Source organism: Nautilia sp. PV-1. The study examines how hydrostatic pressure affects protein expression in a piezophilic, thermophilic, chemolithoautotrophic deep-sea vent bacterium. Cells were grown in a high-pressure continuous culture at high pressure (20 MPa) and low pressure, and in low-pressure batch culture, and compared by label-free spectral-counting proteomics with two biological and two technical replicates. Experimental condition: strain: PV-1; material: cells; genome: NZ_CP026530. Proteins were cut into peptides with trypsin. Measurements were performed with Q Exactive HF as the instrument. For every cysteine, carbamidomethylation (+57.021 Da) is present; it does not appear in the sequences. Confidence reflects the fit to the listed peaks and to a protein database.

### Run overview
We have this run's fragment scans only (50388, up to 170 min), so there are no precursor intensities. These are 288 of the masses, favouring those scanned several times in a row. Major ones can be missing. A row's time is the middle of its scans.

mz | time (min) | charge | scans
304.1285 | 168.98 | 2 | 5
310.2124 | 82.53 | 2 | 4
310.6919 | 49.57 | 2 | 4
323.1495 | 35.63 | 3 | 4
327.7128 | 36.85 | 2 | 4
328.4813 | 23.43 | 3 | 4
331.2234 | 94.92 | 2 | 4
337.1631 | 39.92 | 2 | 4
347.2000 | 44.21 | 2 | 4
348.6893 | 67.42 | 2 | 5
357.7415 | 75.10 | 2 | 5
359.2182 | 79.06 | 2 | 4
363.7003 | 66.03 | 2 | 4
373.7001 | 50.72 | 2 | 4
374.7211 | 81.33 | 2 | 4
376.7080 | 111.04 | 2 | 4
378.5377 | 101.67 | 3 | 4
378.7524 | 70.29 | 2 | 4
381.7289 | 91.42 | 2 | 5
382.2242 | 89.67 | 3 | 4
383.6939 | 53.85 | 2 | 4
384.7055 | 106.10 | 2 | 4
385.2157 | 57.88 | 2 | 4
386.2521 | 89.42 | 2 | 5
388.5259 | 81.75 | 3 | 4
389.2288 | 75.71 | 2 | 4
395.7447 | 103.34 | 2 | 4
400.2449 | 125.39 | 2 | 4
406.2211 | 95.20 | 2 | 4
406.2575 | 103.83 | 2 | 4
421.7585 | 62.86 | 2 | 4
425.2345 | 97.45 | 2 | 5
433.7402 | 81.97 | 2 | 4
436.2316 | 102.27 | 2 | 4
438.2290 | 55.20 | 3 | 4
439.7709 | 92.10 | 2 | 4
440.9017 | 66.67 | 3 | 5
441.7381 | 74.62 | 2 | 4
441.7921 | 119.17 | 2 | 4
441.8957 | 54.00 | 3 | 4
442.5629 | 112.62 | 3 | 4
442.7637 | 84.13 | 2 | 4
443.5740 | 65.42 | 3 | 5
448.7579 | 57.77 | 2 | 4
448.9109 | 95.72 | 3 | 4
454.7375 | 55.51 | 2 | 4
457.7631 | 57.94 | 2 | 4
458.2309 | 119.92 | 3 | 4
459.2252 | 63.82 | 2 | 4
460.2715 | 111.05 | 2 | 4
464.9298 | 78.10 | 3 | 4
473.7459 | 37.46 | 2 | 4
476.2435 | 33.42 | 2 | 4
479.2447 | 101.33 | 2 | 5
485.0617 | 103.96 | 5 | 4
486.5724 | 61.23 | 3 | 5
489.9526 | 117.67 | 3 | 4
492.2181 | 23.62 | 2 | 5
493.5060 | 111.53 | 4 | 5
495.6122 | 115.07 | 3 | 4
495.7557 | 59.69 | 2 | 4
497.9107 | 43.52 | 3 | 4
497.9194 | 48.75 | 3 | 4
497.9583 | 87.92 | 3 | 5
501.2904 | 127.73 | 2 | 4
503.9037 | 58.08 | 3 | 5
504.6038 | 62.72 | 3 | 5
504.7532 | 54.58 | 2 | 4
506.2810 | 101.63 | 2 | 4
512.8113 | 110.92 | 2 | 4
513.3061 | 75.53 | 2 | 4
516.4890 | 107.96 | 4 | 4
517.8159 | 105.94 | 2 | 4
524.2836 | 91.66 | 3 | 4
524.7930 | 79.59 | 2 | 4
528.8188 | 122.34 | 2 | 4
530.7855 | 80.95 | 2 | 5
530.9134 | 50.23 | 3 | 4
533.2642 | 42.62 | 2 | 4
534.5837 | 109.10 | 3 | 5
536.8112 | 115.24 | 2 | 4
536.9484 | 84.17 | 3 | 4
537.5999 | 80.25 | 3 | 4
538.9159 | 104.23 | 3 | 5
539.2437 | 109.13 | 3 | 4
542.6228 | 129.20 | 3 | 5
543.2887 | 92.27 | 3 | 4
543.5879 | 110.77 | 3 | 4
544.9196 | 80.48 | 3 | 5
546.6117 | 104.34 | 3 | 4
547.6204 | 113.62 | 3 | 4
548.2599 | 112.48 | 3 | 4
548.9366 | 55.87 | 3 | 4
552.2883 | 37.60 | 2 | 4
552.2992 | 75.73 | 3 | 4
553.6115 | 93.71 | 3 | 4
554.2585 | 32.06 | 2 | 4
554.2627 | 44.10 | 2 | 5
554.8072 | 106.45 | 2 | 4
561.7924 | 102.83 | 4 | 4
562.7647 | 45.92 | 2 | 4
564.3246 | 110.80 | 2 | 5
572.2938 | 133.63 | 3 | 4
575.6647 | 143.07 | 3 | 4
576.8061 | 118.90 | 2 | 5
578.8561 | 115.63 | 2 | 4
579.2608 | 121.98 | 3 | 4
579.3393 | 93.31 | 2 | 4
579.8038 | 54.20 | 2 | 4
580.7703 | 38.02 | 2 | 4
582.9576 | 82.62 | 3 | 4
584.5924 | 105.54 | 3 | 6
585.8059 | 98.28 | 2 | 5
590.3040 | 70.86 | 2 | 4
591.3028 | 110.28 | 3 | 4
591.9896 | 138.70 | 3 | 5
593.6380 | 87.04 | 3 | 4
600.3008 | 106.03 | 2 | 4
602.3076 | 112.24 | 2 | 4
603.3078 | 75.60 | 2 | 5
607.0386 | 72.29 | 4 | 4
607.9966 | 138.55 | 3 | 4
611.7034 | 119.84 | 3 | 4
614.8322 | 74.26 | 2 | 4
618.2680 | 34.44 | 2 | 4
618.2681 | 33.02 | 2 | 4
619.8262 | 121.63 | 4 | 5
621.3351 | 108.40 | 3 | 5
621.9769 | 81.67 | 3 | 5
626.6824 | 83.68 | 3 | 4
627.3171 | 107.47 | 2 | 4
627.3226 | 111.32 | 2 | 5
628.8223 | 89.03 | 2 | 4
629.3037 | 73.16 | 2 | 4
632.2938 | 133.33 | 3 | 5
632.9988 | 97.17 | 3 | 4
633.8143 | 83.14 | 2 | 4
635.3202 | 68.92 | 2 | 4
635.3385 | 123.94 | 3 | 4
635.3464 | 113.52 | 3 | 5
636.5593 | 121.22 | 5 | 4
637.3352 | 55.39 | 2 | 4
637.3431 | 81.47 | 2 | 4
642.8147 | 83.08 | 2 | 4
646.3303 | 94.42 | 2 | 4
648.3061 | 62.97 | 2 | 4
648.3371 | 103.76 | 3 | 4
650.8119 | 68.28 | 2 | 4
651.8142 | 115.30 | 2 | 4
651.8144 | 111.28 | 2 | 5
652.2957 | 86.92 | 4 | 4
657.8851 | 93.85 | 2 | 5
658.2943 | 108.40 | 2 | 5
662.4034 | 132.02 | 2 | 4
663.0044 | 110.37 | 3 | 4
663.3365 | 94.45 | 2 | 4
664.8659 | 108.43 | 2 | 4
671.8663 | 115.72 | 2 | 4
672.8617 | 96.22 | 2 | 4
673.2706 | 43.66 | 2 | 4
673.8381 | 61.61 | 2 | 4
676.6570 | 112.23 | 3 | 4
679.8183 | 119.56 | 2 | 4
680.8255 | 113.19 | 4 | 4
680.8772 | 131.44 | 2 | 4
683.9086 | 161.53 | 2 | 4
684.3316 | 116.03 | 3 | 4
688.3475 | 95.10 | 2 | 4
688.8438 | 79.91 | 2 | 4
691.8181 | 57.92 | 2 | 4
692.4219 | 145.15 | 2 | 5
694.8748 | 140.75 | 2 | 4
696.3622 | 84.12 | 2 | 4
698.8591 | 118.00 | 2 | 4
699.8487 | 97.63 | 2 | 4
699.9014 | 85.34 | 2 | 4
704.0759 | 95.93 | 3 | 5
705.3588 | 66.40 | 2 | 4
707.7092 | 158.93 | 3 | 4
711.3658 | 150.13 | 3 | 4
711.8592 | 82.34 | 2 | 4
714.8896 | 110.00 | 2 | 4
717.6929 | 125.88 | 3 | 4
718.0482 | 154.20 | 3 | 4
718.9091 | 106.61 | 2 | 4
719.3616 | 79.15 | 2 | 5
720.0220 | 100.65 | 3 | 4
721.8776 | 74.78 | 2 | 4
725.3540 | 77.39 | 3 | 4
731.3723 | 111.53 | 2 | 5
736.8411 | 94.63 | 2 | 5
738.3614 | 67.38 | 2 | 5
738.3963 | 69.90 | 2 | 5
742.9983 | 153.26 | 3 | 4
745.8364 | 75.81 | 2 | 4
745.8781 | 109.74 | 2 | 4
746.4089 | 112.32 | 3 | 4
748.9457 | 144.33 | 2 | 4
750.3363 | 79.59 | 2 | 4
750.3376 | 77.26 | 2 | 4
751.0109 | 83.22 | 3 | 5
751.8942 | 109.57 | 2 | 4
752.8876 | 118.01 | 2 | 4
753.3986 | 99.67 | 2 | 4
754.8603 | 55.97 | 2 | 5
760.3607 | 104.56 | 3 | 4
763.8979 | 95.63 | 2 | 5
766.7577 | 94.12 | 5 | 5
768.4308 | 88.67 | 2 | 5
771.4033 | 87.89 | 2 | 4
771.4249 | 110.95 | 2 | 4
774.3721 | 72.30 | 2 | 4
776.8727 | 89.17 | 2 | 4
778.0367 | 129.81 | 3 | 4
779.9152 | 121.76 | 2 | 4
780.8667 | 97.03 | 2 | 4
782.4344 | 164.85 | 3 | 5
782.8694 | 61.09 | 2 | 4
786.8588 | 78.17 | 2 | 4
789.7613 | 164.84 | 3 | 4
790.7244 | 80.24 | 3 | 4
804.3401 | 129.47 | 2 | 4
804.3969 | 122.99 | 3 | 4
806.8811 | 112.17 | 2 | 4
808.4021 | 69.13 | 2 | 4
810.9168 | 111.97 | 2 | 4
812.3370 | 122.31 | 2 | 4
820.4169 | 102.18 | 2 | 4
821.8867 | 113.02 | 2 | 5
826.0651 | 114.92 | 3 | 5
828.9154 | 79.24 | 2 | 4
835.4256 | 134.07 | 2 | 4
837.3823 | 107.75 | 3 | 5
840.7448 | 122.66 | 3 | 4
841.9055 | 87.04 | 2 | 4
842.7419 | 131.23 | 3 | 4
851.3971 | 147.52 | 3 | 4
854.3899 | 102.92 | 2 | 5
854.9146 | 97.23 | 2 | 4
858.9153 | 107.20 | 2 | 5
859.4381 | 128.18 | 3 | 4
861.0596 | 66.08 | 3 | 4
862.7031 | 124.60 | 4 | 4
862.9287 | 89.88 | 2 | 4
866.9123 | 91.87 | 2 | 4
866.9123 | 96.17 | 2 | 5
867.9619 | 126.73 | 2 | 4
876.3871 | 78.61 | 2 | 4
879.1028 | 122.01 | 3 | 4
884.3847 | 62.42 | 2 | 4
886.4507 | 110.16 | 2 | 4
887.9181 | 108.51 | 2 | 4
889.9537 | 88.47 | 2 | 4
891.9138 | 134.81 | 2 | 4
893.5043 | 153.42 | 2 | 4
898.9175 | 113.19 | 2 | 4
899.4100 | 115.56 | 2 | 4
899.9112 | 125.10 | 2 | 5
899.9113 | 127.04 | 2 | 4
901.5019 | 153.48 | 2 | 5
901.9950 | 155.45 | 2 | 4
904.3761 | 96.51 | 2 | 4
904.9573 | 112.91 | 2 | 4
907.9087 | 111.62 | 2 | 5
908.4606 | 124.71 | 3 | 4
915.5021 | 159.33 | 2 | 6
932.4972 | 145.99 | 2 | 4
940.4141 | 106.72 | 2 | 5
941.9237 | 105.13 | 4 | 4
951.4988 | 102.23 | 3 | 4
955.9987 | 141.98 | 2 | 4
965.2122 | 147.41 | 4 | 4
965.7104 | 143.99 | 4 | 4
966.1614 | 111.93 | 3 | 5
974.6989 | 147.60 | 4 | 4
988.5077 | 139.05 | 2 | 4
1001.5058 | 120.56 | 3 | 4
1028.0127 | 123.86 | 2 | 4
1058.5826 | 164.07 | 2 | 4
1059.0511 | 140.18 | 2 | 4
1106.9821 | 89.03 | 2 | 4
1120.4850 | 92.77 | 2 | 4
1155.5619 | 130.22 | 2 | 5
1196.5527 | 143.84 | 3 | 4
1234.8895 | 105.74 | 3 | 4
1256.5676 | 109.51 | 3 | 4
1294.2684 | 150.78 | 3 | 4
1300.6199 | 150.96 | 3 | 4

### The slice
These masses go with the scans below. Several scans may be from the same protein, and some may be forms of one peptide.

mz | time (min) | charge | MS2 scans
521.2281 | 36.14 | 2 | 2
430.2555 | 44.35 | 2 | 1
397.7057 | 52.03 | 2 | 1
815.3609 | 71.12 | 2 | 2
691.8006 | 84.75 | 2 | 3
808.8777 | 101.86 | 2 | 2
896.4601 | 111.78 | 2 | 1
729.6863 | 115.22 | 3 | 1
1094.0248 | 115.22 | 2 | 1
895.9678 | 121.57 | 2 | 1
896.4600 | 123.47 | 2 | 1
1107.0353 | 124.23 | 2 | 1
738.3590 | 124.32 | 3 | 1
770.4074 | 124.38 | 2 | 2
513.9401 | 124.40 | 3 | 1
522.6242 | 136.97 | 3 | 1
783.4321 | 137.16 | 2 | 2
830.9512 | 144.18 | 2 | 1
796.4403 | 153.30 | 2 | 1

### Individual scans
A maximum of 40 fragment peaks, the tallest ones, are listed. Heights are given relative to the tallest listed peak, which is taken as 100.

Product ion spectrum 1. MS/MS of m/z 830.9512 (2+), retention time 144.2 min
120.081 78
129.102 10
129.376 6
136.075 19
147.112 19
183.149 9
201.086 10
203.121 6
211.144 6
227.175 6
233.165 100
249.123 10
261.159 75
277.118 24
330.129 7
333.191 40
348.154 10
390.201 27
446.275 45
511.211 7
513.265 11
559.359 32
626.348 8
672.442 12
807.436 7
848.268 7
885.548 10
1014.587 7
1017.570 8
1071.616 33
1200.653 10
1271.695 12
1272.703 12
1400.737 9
Proposed peptide: LFEAEGENVLILWK (prob. 99%)
Source protein: Putative pyrophosphorylase ModD (modD, B9L7K1, Nautilia profundicola)
Peaks accounted for:
147.112  y1
333.191  y2
446.275  y3
559.359  y4
672.442  y5
885.548  y7
1014.587  y8
1071.616  y9
1200.653  y10
1271.695  y11
1400.737  y12
261.159  b2
390.201  b3
129.102  y1-H2O
233.165  a2
201.086  internal EA
227.175  internal LI
249.123  internal FE-CO
277.118  internal FE
330.129  internal EAE
348.154  internal FEA
120.081  immonium F
1272.703  y11 13C

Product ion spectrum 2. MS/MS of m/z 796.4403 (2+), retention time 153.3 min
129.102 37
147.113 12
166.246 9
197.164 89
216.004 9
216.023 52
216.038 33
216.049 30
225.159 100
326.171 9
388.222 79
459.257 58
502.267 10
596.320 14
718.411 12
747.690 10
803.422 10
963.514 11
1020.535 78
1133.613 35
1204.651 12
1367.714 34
Proposed peptide: [Delta:H(2)C(2)]-VVYALGGTSPVDFLK (prob. 85%)
Source protein: FAD-dependent pyridine nucleotide-disulphide oxidoreductase (NAMH_0806, B9L9A1, Nautilia profundicola)
Peaks accounted for:
147.113  y1
718.411  y6
963.514  y9
1020.535  y10
1133.613  y11
1204.651  y12
1367.714  y13
225.159  b2
388.222  b3
459.257  b4
129.102  y1-H2O
197.164  a2

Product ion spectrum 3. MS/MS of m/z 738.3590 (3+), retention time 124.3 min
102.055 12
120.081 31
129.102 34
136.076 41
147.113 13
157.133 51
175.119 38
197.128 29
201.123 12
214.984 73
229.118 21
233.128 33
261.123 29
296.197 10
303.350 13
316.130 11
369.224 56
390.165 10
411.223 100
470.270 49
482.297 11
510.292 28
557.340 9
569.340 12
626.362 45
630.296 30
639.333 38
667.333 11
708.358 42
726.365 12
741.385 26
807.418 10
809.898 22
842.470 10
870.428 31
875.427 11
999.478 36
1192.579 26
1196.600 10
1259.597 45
Proposed peptide: [Delta:H(2)C(2)]-LGVDVESVEPYEEDGVTPPR (prob. 90%)
Source protein: FAD-dependent pyridine nucleotide-disulphide oxidoreductase (NAMH_0806, B9L9A1, Nautilia profundicola)
Peaks accounted for:
175.119  y1
369.224  y3
470.270  y4
569.340  y5
626.362  y6
741.385  y7
870.428  y8
999.478  y9
1259.597  y11
630.296  y11²⁺
197.128  b2
296.197  b3
411.223  b4
510.292  b5
639.333  b6
726.365  b7
708.358  b7-H2O
807.418  b8-H2O
482.297  a5
201.123  internal VT
229.118  internal VE
233.128  internal PY-CO
261.123  internal PY
390.165  internal EPY
102.055  immonium E
136.076  immonium Y

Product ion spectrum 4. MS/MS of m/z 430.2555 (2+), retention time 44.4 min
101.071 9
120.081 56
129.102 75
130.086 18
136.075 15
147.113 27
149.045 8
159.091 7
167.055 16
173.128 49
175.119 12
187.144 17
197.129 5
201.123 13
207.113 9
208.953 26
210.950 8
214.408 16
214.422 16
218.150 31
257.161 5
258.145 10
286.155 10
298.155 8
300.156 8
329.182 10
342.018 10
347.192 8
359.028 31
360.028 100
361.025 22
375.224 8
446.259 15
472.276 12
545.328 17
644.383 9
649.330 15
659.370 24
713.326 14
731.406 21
Proposed peptide: KWVVEAK (prob. 99%)
Source protein: Putative pyrophosphorylase ModD (modD, B9L7K1, Nautilia profundicola)
Peaks accounted for:
147.113  y1
218.150  y2
347.192  y3
446.259  y4
545.328  y5
731.406  y6
257.161  b4²⁺
129.102  y1-H2O
130.086  y1-NH3
201.123  y2-NH3
329.182  y3-H2O
298.155  b2-NH3
300.156  internal VEA
159.091  immonium W

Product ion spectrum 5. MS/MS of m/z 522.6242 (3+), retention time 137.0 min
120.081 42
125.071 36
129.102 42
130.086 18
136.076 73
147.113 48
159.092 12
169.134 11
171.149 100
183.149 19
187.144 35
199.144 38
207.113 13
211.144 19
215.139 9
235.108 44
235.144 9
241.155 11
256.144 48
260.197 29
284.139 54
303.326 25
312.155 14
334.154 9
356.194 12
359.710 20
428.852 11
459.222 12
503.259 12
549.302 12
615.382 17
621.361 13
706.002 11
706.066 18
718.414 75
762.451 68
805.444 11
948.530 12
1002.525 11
Compared with scan 2, this peptide measures about 26.02 Da lighter. Shared peaks include scan 2's y1 and y6. Moved by the same mass: that scan's b2 to 199.144.
Proposed peptide: VVYALGGTSPVDFLK (prob. 90%)
Source protein: FAD-dependent pyridine nucleotide-disulphide oxidoreductase (NAMH_0806, B9L9A1, Nautilia profundicola)
Peaks accounted for:
147.113  y1
260.197  y2
621.361  y5
718.414  y6
359.710  y6²⁺
805.444  y7
199.144  b2
129.102  y1-H2O
130.086  y1-NH3
1002.525  y10-H2O
171.149  a2
207.113  internal YA-CO
235.108  internal YA
312.155  internal PVD
459.222  internal PVDF
120.081  immonium F
136.076  immonium Y

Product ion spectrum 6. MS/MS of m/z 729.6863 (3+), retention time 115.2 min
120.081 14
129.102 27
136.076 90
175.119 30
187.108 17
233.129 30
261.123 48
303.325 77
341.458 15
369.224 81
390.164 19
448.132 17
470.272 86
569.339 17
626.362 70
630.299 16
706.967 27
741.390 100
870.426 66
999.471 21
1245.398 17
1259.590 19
Against scan 3, this peptide measures about 26.02 Da lighter. Shared peaks include scan 3's y4, y5, y6, y7, y8, y9, y11 and y11²⁺.
Proposed peptide: LGVDVESVEPYEEDGVTPPR (prob. 90%)
Source protein: FAD-dependent pyridine nucleotide-disulphide oxidoreductase (NAMH_0806, B9L9A1, Nautilia profundicola)
Peaks accounted for:
175.119  y1
369.224  y3
470.272  y4
569.339  y5
626.362  y6
741.390  y7
870.426  y8
999.471  y9
1259.590  y11
630.299  y11²⁺
187.108  internal SV
233.129  internal PY-CO
261.123  internal PY
390.164  internal EPY
136.076  immonium Y

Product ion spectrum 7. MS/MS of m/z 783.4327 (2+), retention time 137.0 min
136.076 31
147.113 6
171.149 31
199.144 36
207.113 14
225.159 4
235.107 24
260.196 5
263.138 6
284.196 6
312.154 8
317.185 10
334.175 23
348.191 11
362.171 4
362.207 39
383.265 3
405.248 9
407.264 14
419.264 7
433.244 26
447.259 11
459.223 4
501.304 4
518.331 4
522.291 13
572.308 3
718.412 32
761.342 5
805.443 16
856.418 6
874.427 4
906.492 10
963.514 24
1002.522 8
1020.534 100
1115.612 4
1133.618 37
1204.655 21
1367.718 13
The same neutral mass as scan 5, in a different charge state and at about the same time. Shared peaks include that scan's b2, y1, y2, y6 and y7.
Proposed peptide: VVYALGGTSPVDFLK (prob. 99%)
Source protein: FAD-dependent pyridine nucleotide-disulphide oxidoreductase (NAMH_0806, B9L9A1, Nautilia profundicola)
Peaks accounted for:
147.113  y1
260.196  y2
407.264  y3
522.291  y4
718.412  y6
805.443  y7
906.492  y8
963.514  y9
1020.534  y10
1133.618  y11
1204.655  y12
1367.718  y13
199.144  b2
362.207  b3
433.244  b4
1002.522  y10-H2O
1115.612  y11-H2O
171.149  a2
405.248  a4
207.113  internal YA-CO
235.107  internal YA
263.138  internal VY
312.154  internal PVD
334.175  internal VYA
348.191  internal YAL
362.171  internal VDF
447.259  internal VYAL
459.223  internal PVDF
572.308  internal PVDFL
136.076  immonium Y

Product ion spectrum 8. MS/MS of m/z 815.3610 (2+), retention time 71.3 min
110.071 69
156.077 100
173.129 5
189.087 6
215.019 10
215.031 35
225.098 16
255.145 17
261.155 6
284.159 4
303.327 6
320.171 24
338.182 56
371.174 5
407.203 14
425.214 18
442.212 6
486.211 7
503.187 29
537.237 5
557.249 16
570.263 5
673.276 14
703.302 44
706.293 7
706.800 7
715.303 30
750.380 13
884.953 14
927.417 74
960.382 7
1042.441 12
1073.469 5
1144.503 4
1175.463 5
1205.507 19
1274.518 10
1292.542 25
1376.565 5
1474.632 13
Proposed peptide: not identified

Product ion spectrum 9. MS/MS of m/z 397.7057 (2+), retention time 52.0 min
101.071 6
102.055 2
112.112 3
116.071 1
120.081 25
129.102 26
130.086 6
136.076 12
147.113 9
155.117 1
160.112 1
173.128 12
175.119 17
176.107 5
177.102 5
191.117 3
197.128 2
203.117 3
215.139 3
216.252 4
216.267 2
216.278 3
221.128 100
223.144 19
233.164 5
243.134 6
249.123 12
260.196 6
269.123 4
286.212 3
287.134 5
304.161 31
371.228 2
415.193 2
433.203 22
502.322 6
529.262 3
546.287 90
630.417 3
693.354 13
Proposed peptide: not identified

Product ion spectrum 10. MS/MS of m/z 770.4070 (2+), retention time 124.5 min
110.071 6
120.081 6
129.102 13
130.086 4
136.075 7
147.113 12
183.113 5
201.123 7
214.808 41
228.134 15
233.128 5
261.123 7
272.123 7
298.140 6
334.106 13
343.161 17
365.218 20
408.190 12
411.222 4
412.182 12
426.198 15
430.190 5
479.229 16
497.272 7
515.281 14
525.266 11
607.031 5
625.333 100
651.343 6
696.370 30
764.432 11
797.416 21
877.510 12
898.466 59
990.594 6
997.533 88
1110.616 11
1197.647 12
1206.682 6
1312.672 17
Proposed peptide: AGVDSIVTTAPYFAK (prob. 99%)
Source protein: Putative pyrophosphorylase ModD (modD, B9L7K1, Nautilia profundicola)
Peaks accounted for:
147.113  y1
365.218  y3
625.333  y5
696.370  y6
797.416  y7
898.466  y8
997.533  y9
1110.616  y10
1197.647  y11
1312.672  y12
228.134  b3
343.161  b4
430.190  b5
129.102  y1-H2O
130.086  y1-NH3
201.123  y2-NH3
412.182  b5-H2O
525.266  b6-H2O
233.128  internal PY-CO
261.123  internal PY
272.123  internal GVD
408.190  internal PYF
479.229  internal APYF
120.081  immonium F
136.075  immonium Y
Probably co-isolated: DAM[Oxidation]SEIILNNLYK, charge 2, m/z 770.39; its peaks: b3 334.106, y5 651.343, y6 764.432, y7 877.510, y8 990.594

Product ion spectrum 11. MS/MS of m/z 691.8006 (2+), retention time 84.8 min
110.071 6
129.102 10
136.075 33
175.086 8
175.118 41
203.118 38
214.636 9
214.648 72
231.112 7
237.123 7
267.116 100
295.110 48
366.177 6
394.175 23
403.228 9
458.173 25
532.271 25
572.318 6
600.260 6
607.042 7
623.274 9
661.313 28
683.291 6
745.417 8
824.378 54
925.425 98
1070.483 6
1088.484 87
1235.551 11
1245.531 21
Proposed peptide: no confident match

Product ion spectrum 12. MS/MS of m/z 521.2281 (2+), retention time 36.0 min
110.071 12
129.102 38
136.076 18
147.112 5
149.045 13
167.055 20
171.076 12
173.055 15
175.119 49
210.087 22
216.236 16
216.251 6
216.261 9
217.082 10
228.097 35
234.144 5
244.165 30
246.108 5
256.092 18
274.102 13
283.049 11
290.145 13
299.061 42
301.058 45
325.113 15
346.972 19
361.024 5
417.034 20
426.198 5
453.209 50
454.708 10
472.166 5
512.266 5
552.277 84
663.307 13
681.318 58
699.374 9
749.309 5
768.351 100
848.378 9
Proposed peptide: DGTSEVYDR (prob. 99%)
Source protein: FAD-dependent pyridine nucleotide-disulphide oxidoreductase (NAMH_0806, B9L9A1, Nautilia profundicola)
Peaks accounted for:
175.119  y1
290.145  y2
453.209  y3
552.277  y4
681.318  y5
768.351  y6
173.055  b2
274.102  b3
663.307  y5-H2O
426.198  y7-H2O²⁺
454.708  y8-H2O²⁺
256.092  b3-H2O
472.166  b5-H2O
246.108  a3
217.082  internal SE
136.076  immonium Y

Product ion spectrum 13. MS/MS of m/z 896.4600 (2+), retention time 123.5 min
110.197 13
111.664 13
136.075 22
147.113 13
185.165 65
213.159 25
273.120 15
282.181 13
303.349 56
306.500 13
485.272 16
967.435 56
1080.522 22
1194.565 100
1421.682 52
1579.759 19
Proposed peptide: VISAGGININN[Deamidated]VEEYAK (prob. 45%) or VISAGGININ[Deamidated]NVEEYAK (prob. 40%)
The site of the modification is ambiguous.
Source protein: Putative pyrophosphorylase ModD (modD, B9L7K1, Nautilia profundicola)
Fragments explained for the first candidate:
147.113  y1
967.435  y8
1080.522  y9
1194.565  y10
1421.682  y13
1579.759  y15
213.159  b2
485.272  b6
282.181  b3-H2O
185.165  a2
273.120  internal SAGG
136.075  immonium Y

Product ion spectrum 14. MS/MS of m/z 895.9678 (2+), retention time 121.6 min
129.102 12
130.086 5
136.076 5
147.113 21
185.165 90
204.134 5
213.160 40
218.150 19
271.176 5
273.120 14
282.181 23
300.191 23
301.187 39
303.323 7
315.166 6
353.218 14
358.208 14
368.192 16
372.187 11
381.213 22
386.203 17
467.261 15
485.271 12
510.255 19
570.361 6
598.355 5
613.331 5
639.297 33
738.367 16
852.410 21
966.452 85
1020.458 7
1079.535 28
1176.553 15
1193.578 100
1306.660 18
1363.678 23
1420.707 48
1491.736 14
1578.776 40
Proposed peptide: VISAGGININNVEEYAK (prob. 99%)
Source protein: Putative pyrophosphorylase ModD (modD, B9L7K1, Nautilia profundicola)
Peaks accounted for:
147.113  y1
218.150  y2
381.213  y3
510.255  y4
639.297  y5
738.367  y6
852.410  y7
966.452  y8
1079.535  y9
1193.578  y10
1306.660  y11
1363.678  y12
1420.707  y13
1491.736  y14
1578.776  y15
213.160  b2
300.191  b3
485.271  b6
598.355  b7
129.102  y1-H2O
130.086  y1-NH3
1176.553  y10-NH3
282.181  b3-H2O
353.218  b4-H2O
467.261  b6-H2O
185.165  a2
570.361  a7
273.120  internal SAGG
136.076  immonium Y

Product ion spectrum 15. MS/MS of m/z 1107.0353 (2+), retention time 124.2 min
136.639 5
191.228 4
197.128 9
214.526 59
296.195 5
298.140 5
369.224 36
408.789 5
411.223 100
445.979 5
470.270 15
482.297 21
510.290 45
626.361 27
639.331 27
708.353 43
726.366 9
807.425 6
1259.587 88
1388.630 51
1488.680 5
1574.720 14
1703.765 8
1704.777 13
The same neutral mass as scan 3, in a different charge state and at about the same time. The peaks in common include scan 3's b4, b5, b6, b7, y3, y4, y6 and y11.
Proposed peptide: [Delta:H(2)C(2)]-LGVDVESVEPYEEDGVTPPR (prob. 90%)
Source protein: FAD-dependent pyridine nucleotide-disulphide oxidoreductase (NAMH_0806, B9L9A1, Nautilia profundicola)
Peaks accounted for:
369.224  y3
470.270  y4
626.361  y6
1259.587  y11
1388.630  y12
1574.720  y14
1703.765  y15
197.128  b2
296.195  b3
411.223  b4
510.290  b5
639.331  b6
726.366  b7
708.353  b7-H2O
807.425  b8-H2O
482.297  a5
1704.777  y15 13C

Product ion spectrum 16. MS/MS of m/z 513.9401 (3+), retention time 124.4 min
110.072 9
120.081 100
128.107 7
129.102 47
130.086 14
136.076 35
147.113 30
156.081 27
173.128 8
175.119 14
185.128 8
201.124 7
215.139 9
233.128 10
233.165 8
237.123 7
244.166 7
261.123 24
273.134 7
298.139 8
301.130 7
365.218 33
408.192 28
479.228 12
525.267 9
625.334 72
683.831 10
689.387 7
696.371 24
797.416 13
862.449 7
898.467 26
Same neutral mass as scan 10, in a different charge state and at about the same time. The peaks in common include that scan's y1, y3, y5, y6, y7 and y8.
Proposed peptide: AGVDSIVTTAPYFAK (prob. 90%)
Source protein: Putative pyrophosphorylase ModD (modD, B9L7K1, Nautilia profundicola)
Peaks accounted for:
147.113  y1
365.218  y3
625.334  y5
696.371  y6
797.416  y7
898.467  y8
129.102  y1-H2O
130.086  y1-NH3
201.124  y2-NH3
525.267  b6-H2O
233.128  internal PY-CO
261.123  internal PY
408.192  internal PYF
479.228  internal APYF
120.081  immonium F
136.076  immonium Y

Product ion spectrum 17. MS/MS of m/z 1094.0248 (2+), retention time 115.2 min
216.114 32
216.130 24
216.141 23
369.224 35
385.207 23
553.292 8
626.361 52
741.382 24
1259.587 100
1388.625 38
Same neutral mass as scan 6, in a different charge state and at about the same time. Shared peaks include scan 6's y3, y6, y7 and y11.
Proposed peptide: LGVDVESVEPYEEDGVTPPR (prob. 90%)
Source protein: FAD-dependent pyridine nucleotide-disulphide oxidoreductase (NAMH_0806, B9L9A1, Nautilia profundicola)
Peaks accounted for:
369.224  y3
626.361  y6
741.382  y7
1259.587  y11
1388.625  y12
385.207  b4

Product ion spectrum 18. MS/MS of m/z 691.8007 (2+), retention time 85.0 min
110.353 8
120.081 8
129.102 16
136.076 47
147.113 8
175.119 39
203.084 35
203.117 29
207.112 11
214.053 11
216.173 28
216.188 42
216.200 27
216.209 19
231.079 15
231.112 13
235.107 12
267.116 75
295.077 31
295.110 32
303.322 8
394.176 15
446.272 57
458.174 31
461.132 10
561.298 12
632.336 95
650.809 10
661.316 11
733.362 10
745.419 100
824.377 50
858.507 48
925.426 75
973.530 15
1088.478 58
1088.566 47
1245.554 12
Proposed peptide: MYYTYEEVD[Methyl]R (prob. 45%) or MYYTYE[Methyl]EVDR (prob. 20%) or MYYTYEE[Methyl]VDR (prob. 20%)
The site of the modification is ambiguous.
Source protein: Putative pyrophosphorylase ModD (modD, B9L7K1, Nautilia profundicola)
Fragments explained for the first candidate:
175.119  y1
661.316  y5
824.377  y6
925.426  y7
1088.478  y8
295.110  b2
458.174  b3
267.116  a2
136.076  immonium Y

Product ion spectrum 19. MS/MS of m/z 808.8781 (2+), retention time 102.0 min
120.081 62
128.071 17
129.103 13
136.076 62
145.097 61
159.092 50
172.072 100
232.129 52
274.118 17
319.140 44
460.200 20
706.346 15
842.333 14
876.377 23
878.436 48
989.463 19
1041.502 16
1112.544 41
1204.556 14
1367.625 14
Proposed peptide: no peptide assigned

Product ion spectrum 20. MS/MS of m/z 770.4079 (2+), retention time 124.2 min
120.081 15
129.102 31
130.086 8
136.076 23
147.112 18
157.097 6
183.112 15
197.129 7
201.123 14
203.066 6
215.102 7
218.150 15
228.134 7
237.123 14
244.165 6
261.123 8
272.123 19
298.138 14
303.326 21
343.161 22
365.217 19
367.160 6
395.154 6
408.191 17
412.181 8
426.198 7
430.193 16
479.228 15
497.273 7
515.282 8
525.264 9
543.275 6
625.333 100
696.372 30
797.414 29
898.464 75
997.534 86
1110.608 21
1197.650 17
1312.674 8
Same precursor as scan 10 and at about the same time. Shared peaks include scan 10's y5, y6, y7, y8, y9, y10, y11 and y12.
Proposed peptide: AGVDSIVTTAPYFAK (prob. 99%)
Source protein: Putative pyrophosphorylase ModD (modD, B9L7K1, Nautilia profundicola)
Peaks accounted for:
147.112  y1
218.150  y2
365.217  y3
625.333  y5
696.372  y6
797.414  y7
898.464  y8
997.534  y9
1110.608  y10
1197.650  y11
1312.674  y12
228.134  b3
343.161  b4
430.193  b5
543.275  b6
129.102  y1-H2O
130.086  y1-NH3
201.123  y2-NH3
412.181  b5-H2O
525.264  b6-H2O
515.282  a6
157.097  internal GV
203.066  internal DS
215.102  internal VD
261.123  internal PY
272.123  internal GVD
408.191  internal PYF
479.228  internal APYF
120.081  immonium F
136.076  immonium Y

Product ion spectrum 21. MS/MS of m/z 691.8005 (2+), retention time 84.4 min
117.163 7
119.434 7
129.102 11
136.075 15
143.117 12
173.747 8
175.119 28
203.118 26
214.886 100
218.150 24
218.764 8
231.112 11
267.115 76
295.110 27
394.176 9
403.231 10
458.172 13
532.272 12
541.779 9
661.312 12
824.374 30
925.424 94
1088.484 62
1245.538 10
Proposed peptide: no peptide assigned

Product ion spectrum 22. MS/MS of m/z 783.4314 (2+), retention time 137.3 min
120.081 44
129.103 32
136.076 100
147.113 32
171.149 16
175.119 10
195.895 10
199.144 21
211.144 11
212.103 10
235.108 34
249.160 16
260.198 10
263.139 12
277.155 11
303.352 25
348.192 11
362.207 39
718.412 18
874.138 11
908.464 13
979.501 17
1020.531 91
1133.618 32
Same neutral mass as scan 5, at another charge and at about the same time. The peaks in common include that scan's b2, y1, y2 and y6.
Proposed peptide: VVYALGGTSPVDFLK (prob. 99%)
Source protein: FAD-dependent pyridine nucleotide-disulphide oxidoreductase (NAMH_0806, B9L9A1, Nautilia profundicola)
Peaks accounted for:
147.113  y1
260.198  y2
718.412  y6
1020.531  y10
1133.618  y11
199.144  b2
362.207  b3
129.103  y1-H2O
171.149  a2
235.108  internal YA
263.139  internal VY
348.192  internal YAL
120.081  immonium F
136.076  immonium Y

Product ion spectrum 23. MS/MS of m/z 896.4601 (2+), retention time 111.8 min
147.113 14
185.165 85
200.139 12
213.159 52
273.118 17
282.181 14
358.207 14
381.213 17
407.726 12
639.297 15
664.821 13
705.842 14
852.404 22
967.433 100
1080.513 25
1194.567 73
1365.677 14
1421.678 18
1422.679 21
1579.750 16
Relative to scan 14, this peptide measures about 0.98 Da heavier. Recurring here: scan 14's b2, y1, y3, y5 and y7. Moved by the same mass: that scan's y8 to 967.433, y9 to 1080.513, y10 to 1194.567, y13 to 1421.678, y15 to 1579.750.
Proposed peptide: VISAGGININ[Deamidated]NVEEYAK (prob. 95%)
Source protein: Putative pyrophosphorylase ModD (modD, B9L7K1, Nautilia profundicola)
Peaks accounted for:
147.113  y1
381.213  y3
639.297  y5
852.404  y7
967.433  y8
1080.513  y9
1194.567  y10
1421.678  y13
1579.750  y15
213.159  b2
200.139  y2-H2O
282.181  b3-H2O
185.165  a2
273.118  internal SAGG
1422.679  y13 13C

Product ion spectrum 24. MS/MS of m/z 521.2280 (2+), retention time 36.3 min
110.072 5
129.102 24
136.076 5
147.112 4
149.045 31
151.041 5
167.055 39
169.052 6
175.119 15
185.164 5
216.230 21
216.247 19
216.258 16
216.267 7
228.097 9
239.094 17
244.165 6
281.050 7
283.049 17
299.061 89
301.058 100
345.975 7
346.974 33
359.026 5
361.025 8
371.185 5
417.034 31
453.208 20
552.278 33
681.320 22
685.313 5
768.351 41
The same precursor as scan 12 and at about the same time. Recurring here: scan 12's y1, y3, y4, y5 and y6.
Proposed peptide: DGTSEVYDR (prob. 99%)
Source protein: FAD-dependent pyridine nucleotide-disulphide oxidoreductase (NAMH_0806, B9L9A1, Nautilia profundicola)
Peaks accounted for:
175.119  y1
453.208  y3
552.278  y4
681.320  y5
768.351  y6
136.076  immonium Y

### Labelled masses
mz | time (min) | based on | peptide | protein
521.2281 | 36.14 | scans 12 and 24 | DGTSEVYDR | FAD-dependent pyridine nucleotide-disulphide oxidoreductase (B9L9A1)
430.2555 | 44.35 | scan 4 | KWVVEAK | modD
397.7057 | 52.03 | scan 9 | unlabelled | -
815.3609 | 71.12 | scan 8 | unlabelled | -
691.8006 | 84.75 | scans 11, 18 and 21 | MYYTYEEVD[Methyl]R (site uncertain) | modD
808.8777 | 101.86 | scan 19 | unlabelled | -
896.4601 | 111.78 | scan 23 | VISAGGININ[Deamidated]NVEEYAK | modD
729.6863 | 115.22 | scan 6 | LGVDVESVEPYEEDGVTPPR | FAD-dependent pyridine nucleotide-disulphide oxidoreductase (B9L9A1)
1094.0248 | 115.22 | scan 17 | LGVDVESVEPYEEDGVTPPR | FAD-dependent pyridine nucleotide-disulphide oxidoreductase (B9L9A1)
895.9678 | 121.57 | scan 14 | VISAGGININNVEEYAK | modD
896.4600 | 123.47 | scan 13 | VISAGGININN[Deamidated]VEEYAK (site uncertain) | modD
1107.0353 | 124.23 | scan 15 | [Delta:H(2)C(2)]-LGVDVESVEPYEEDGVTPPR | FAD-dependent pyridine nucleotide-disulphide oxidoreductase (B9L9A1)
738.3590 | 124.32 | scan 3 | [Delta:H(2)C(2)]-LGVDVESVEPYEEDGVTPPR | FAD-dependent pyridine nucleotide-disulphide oxidoreductase (B9L9A1)
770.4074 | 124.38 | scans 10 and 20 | AGVDSIVTTAPYFAK | modD
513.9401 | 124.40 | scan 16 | AGVDSIVTTAPYFAK | modD
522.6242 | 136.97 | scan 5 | VVYALGGTSPVDFLK | FAD-dependent pyridine nucleotide-disulphide oxidoreductase (B9L9A1)
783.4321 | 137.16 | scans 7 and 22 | VVYALGGTSPVDFLK | FAD-dependent pyridine nucleotide-disulphide oxidoreductase (B9L9A1)
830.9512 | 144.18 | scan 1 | LFEAEGENVLILWK | modD
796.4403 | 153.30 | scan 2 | [Delta:H(2)C(2)]-VVYALGGTSPVDFLK | FAD-dependent pyridine nucleotide-disulphide oxidoreductase (B9L9A1)

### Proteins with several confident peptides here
- Scans 1, 4, 10, 13, 14, 16, 18, 20 and 23: 5 peptides of Putative pyrophosphorylase ModD (modD, B9L7K1, Nautilia profundicola). These scans cover residues 1-10, 77-90, 187-193 and 233-264 of its 274 residues.
- Scans 2, 3, 5, 6, 7, 12, 15, 17, 22 and 24: 3 peptides of FAD-dependent pyridine nucleotide-disulphide oxidoreductase (NAMH_0806, B9L9A1, Nautilia profundicola). These scans cover residues 227-246 and 253-276 of its 333 residues.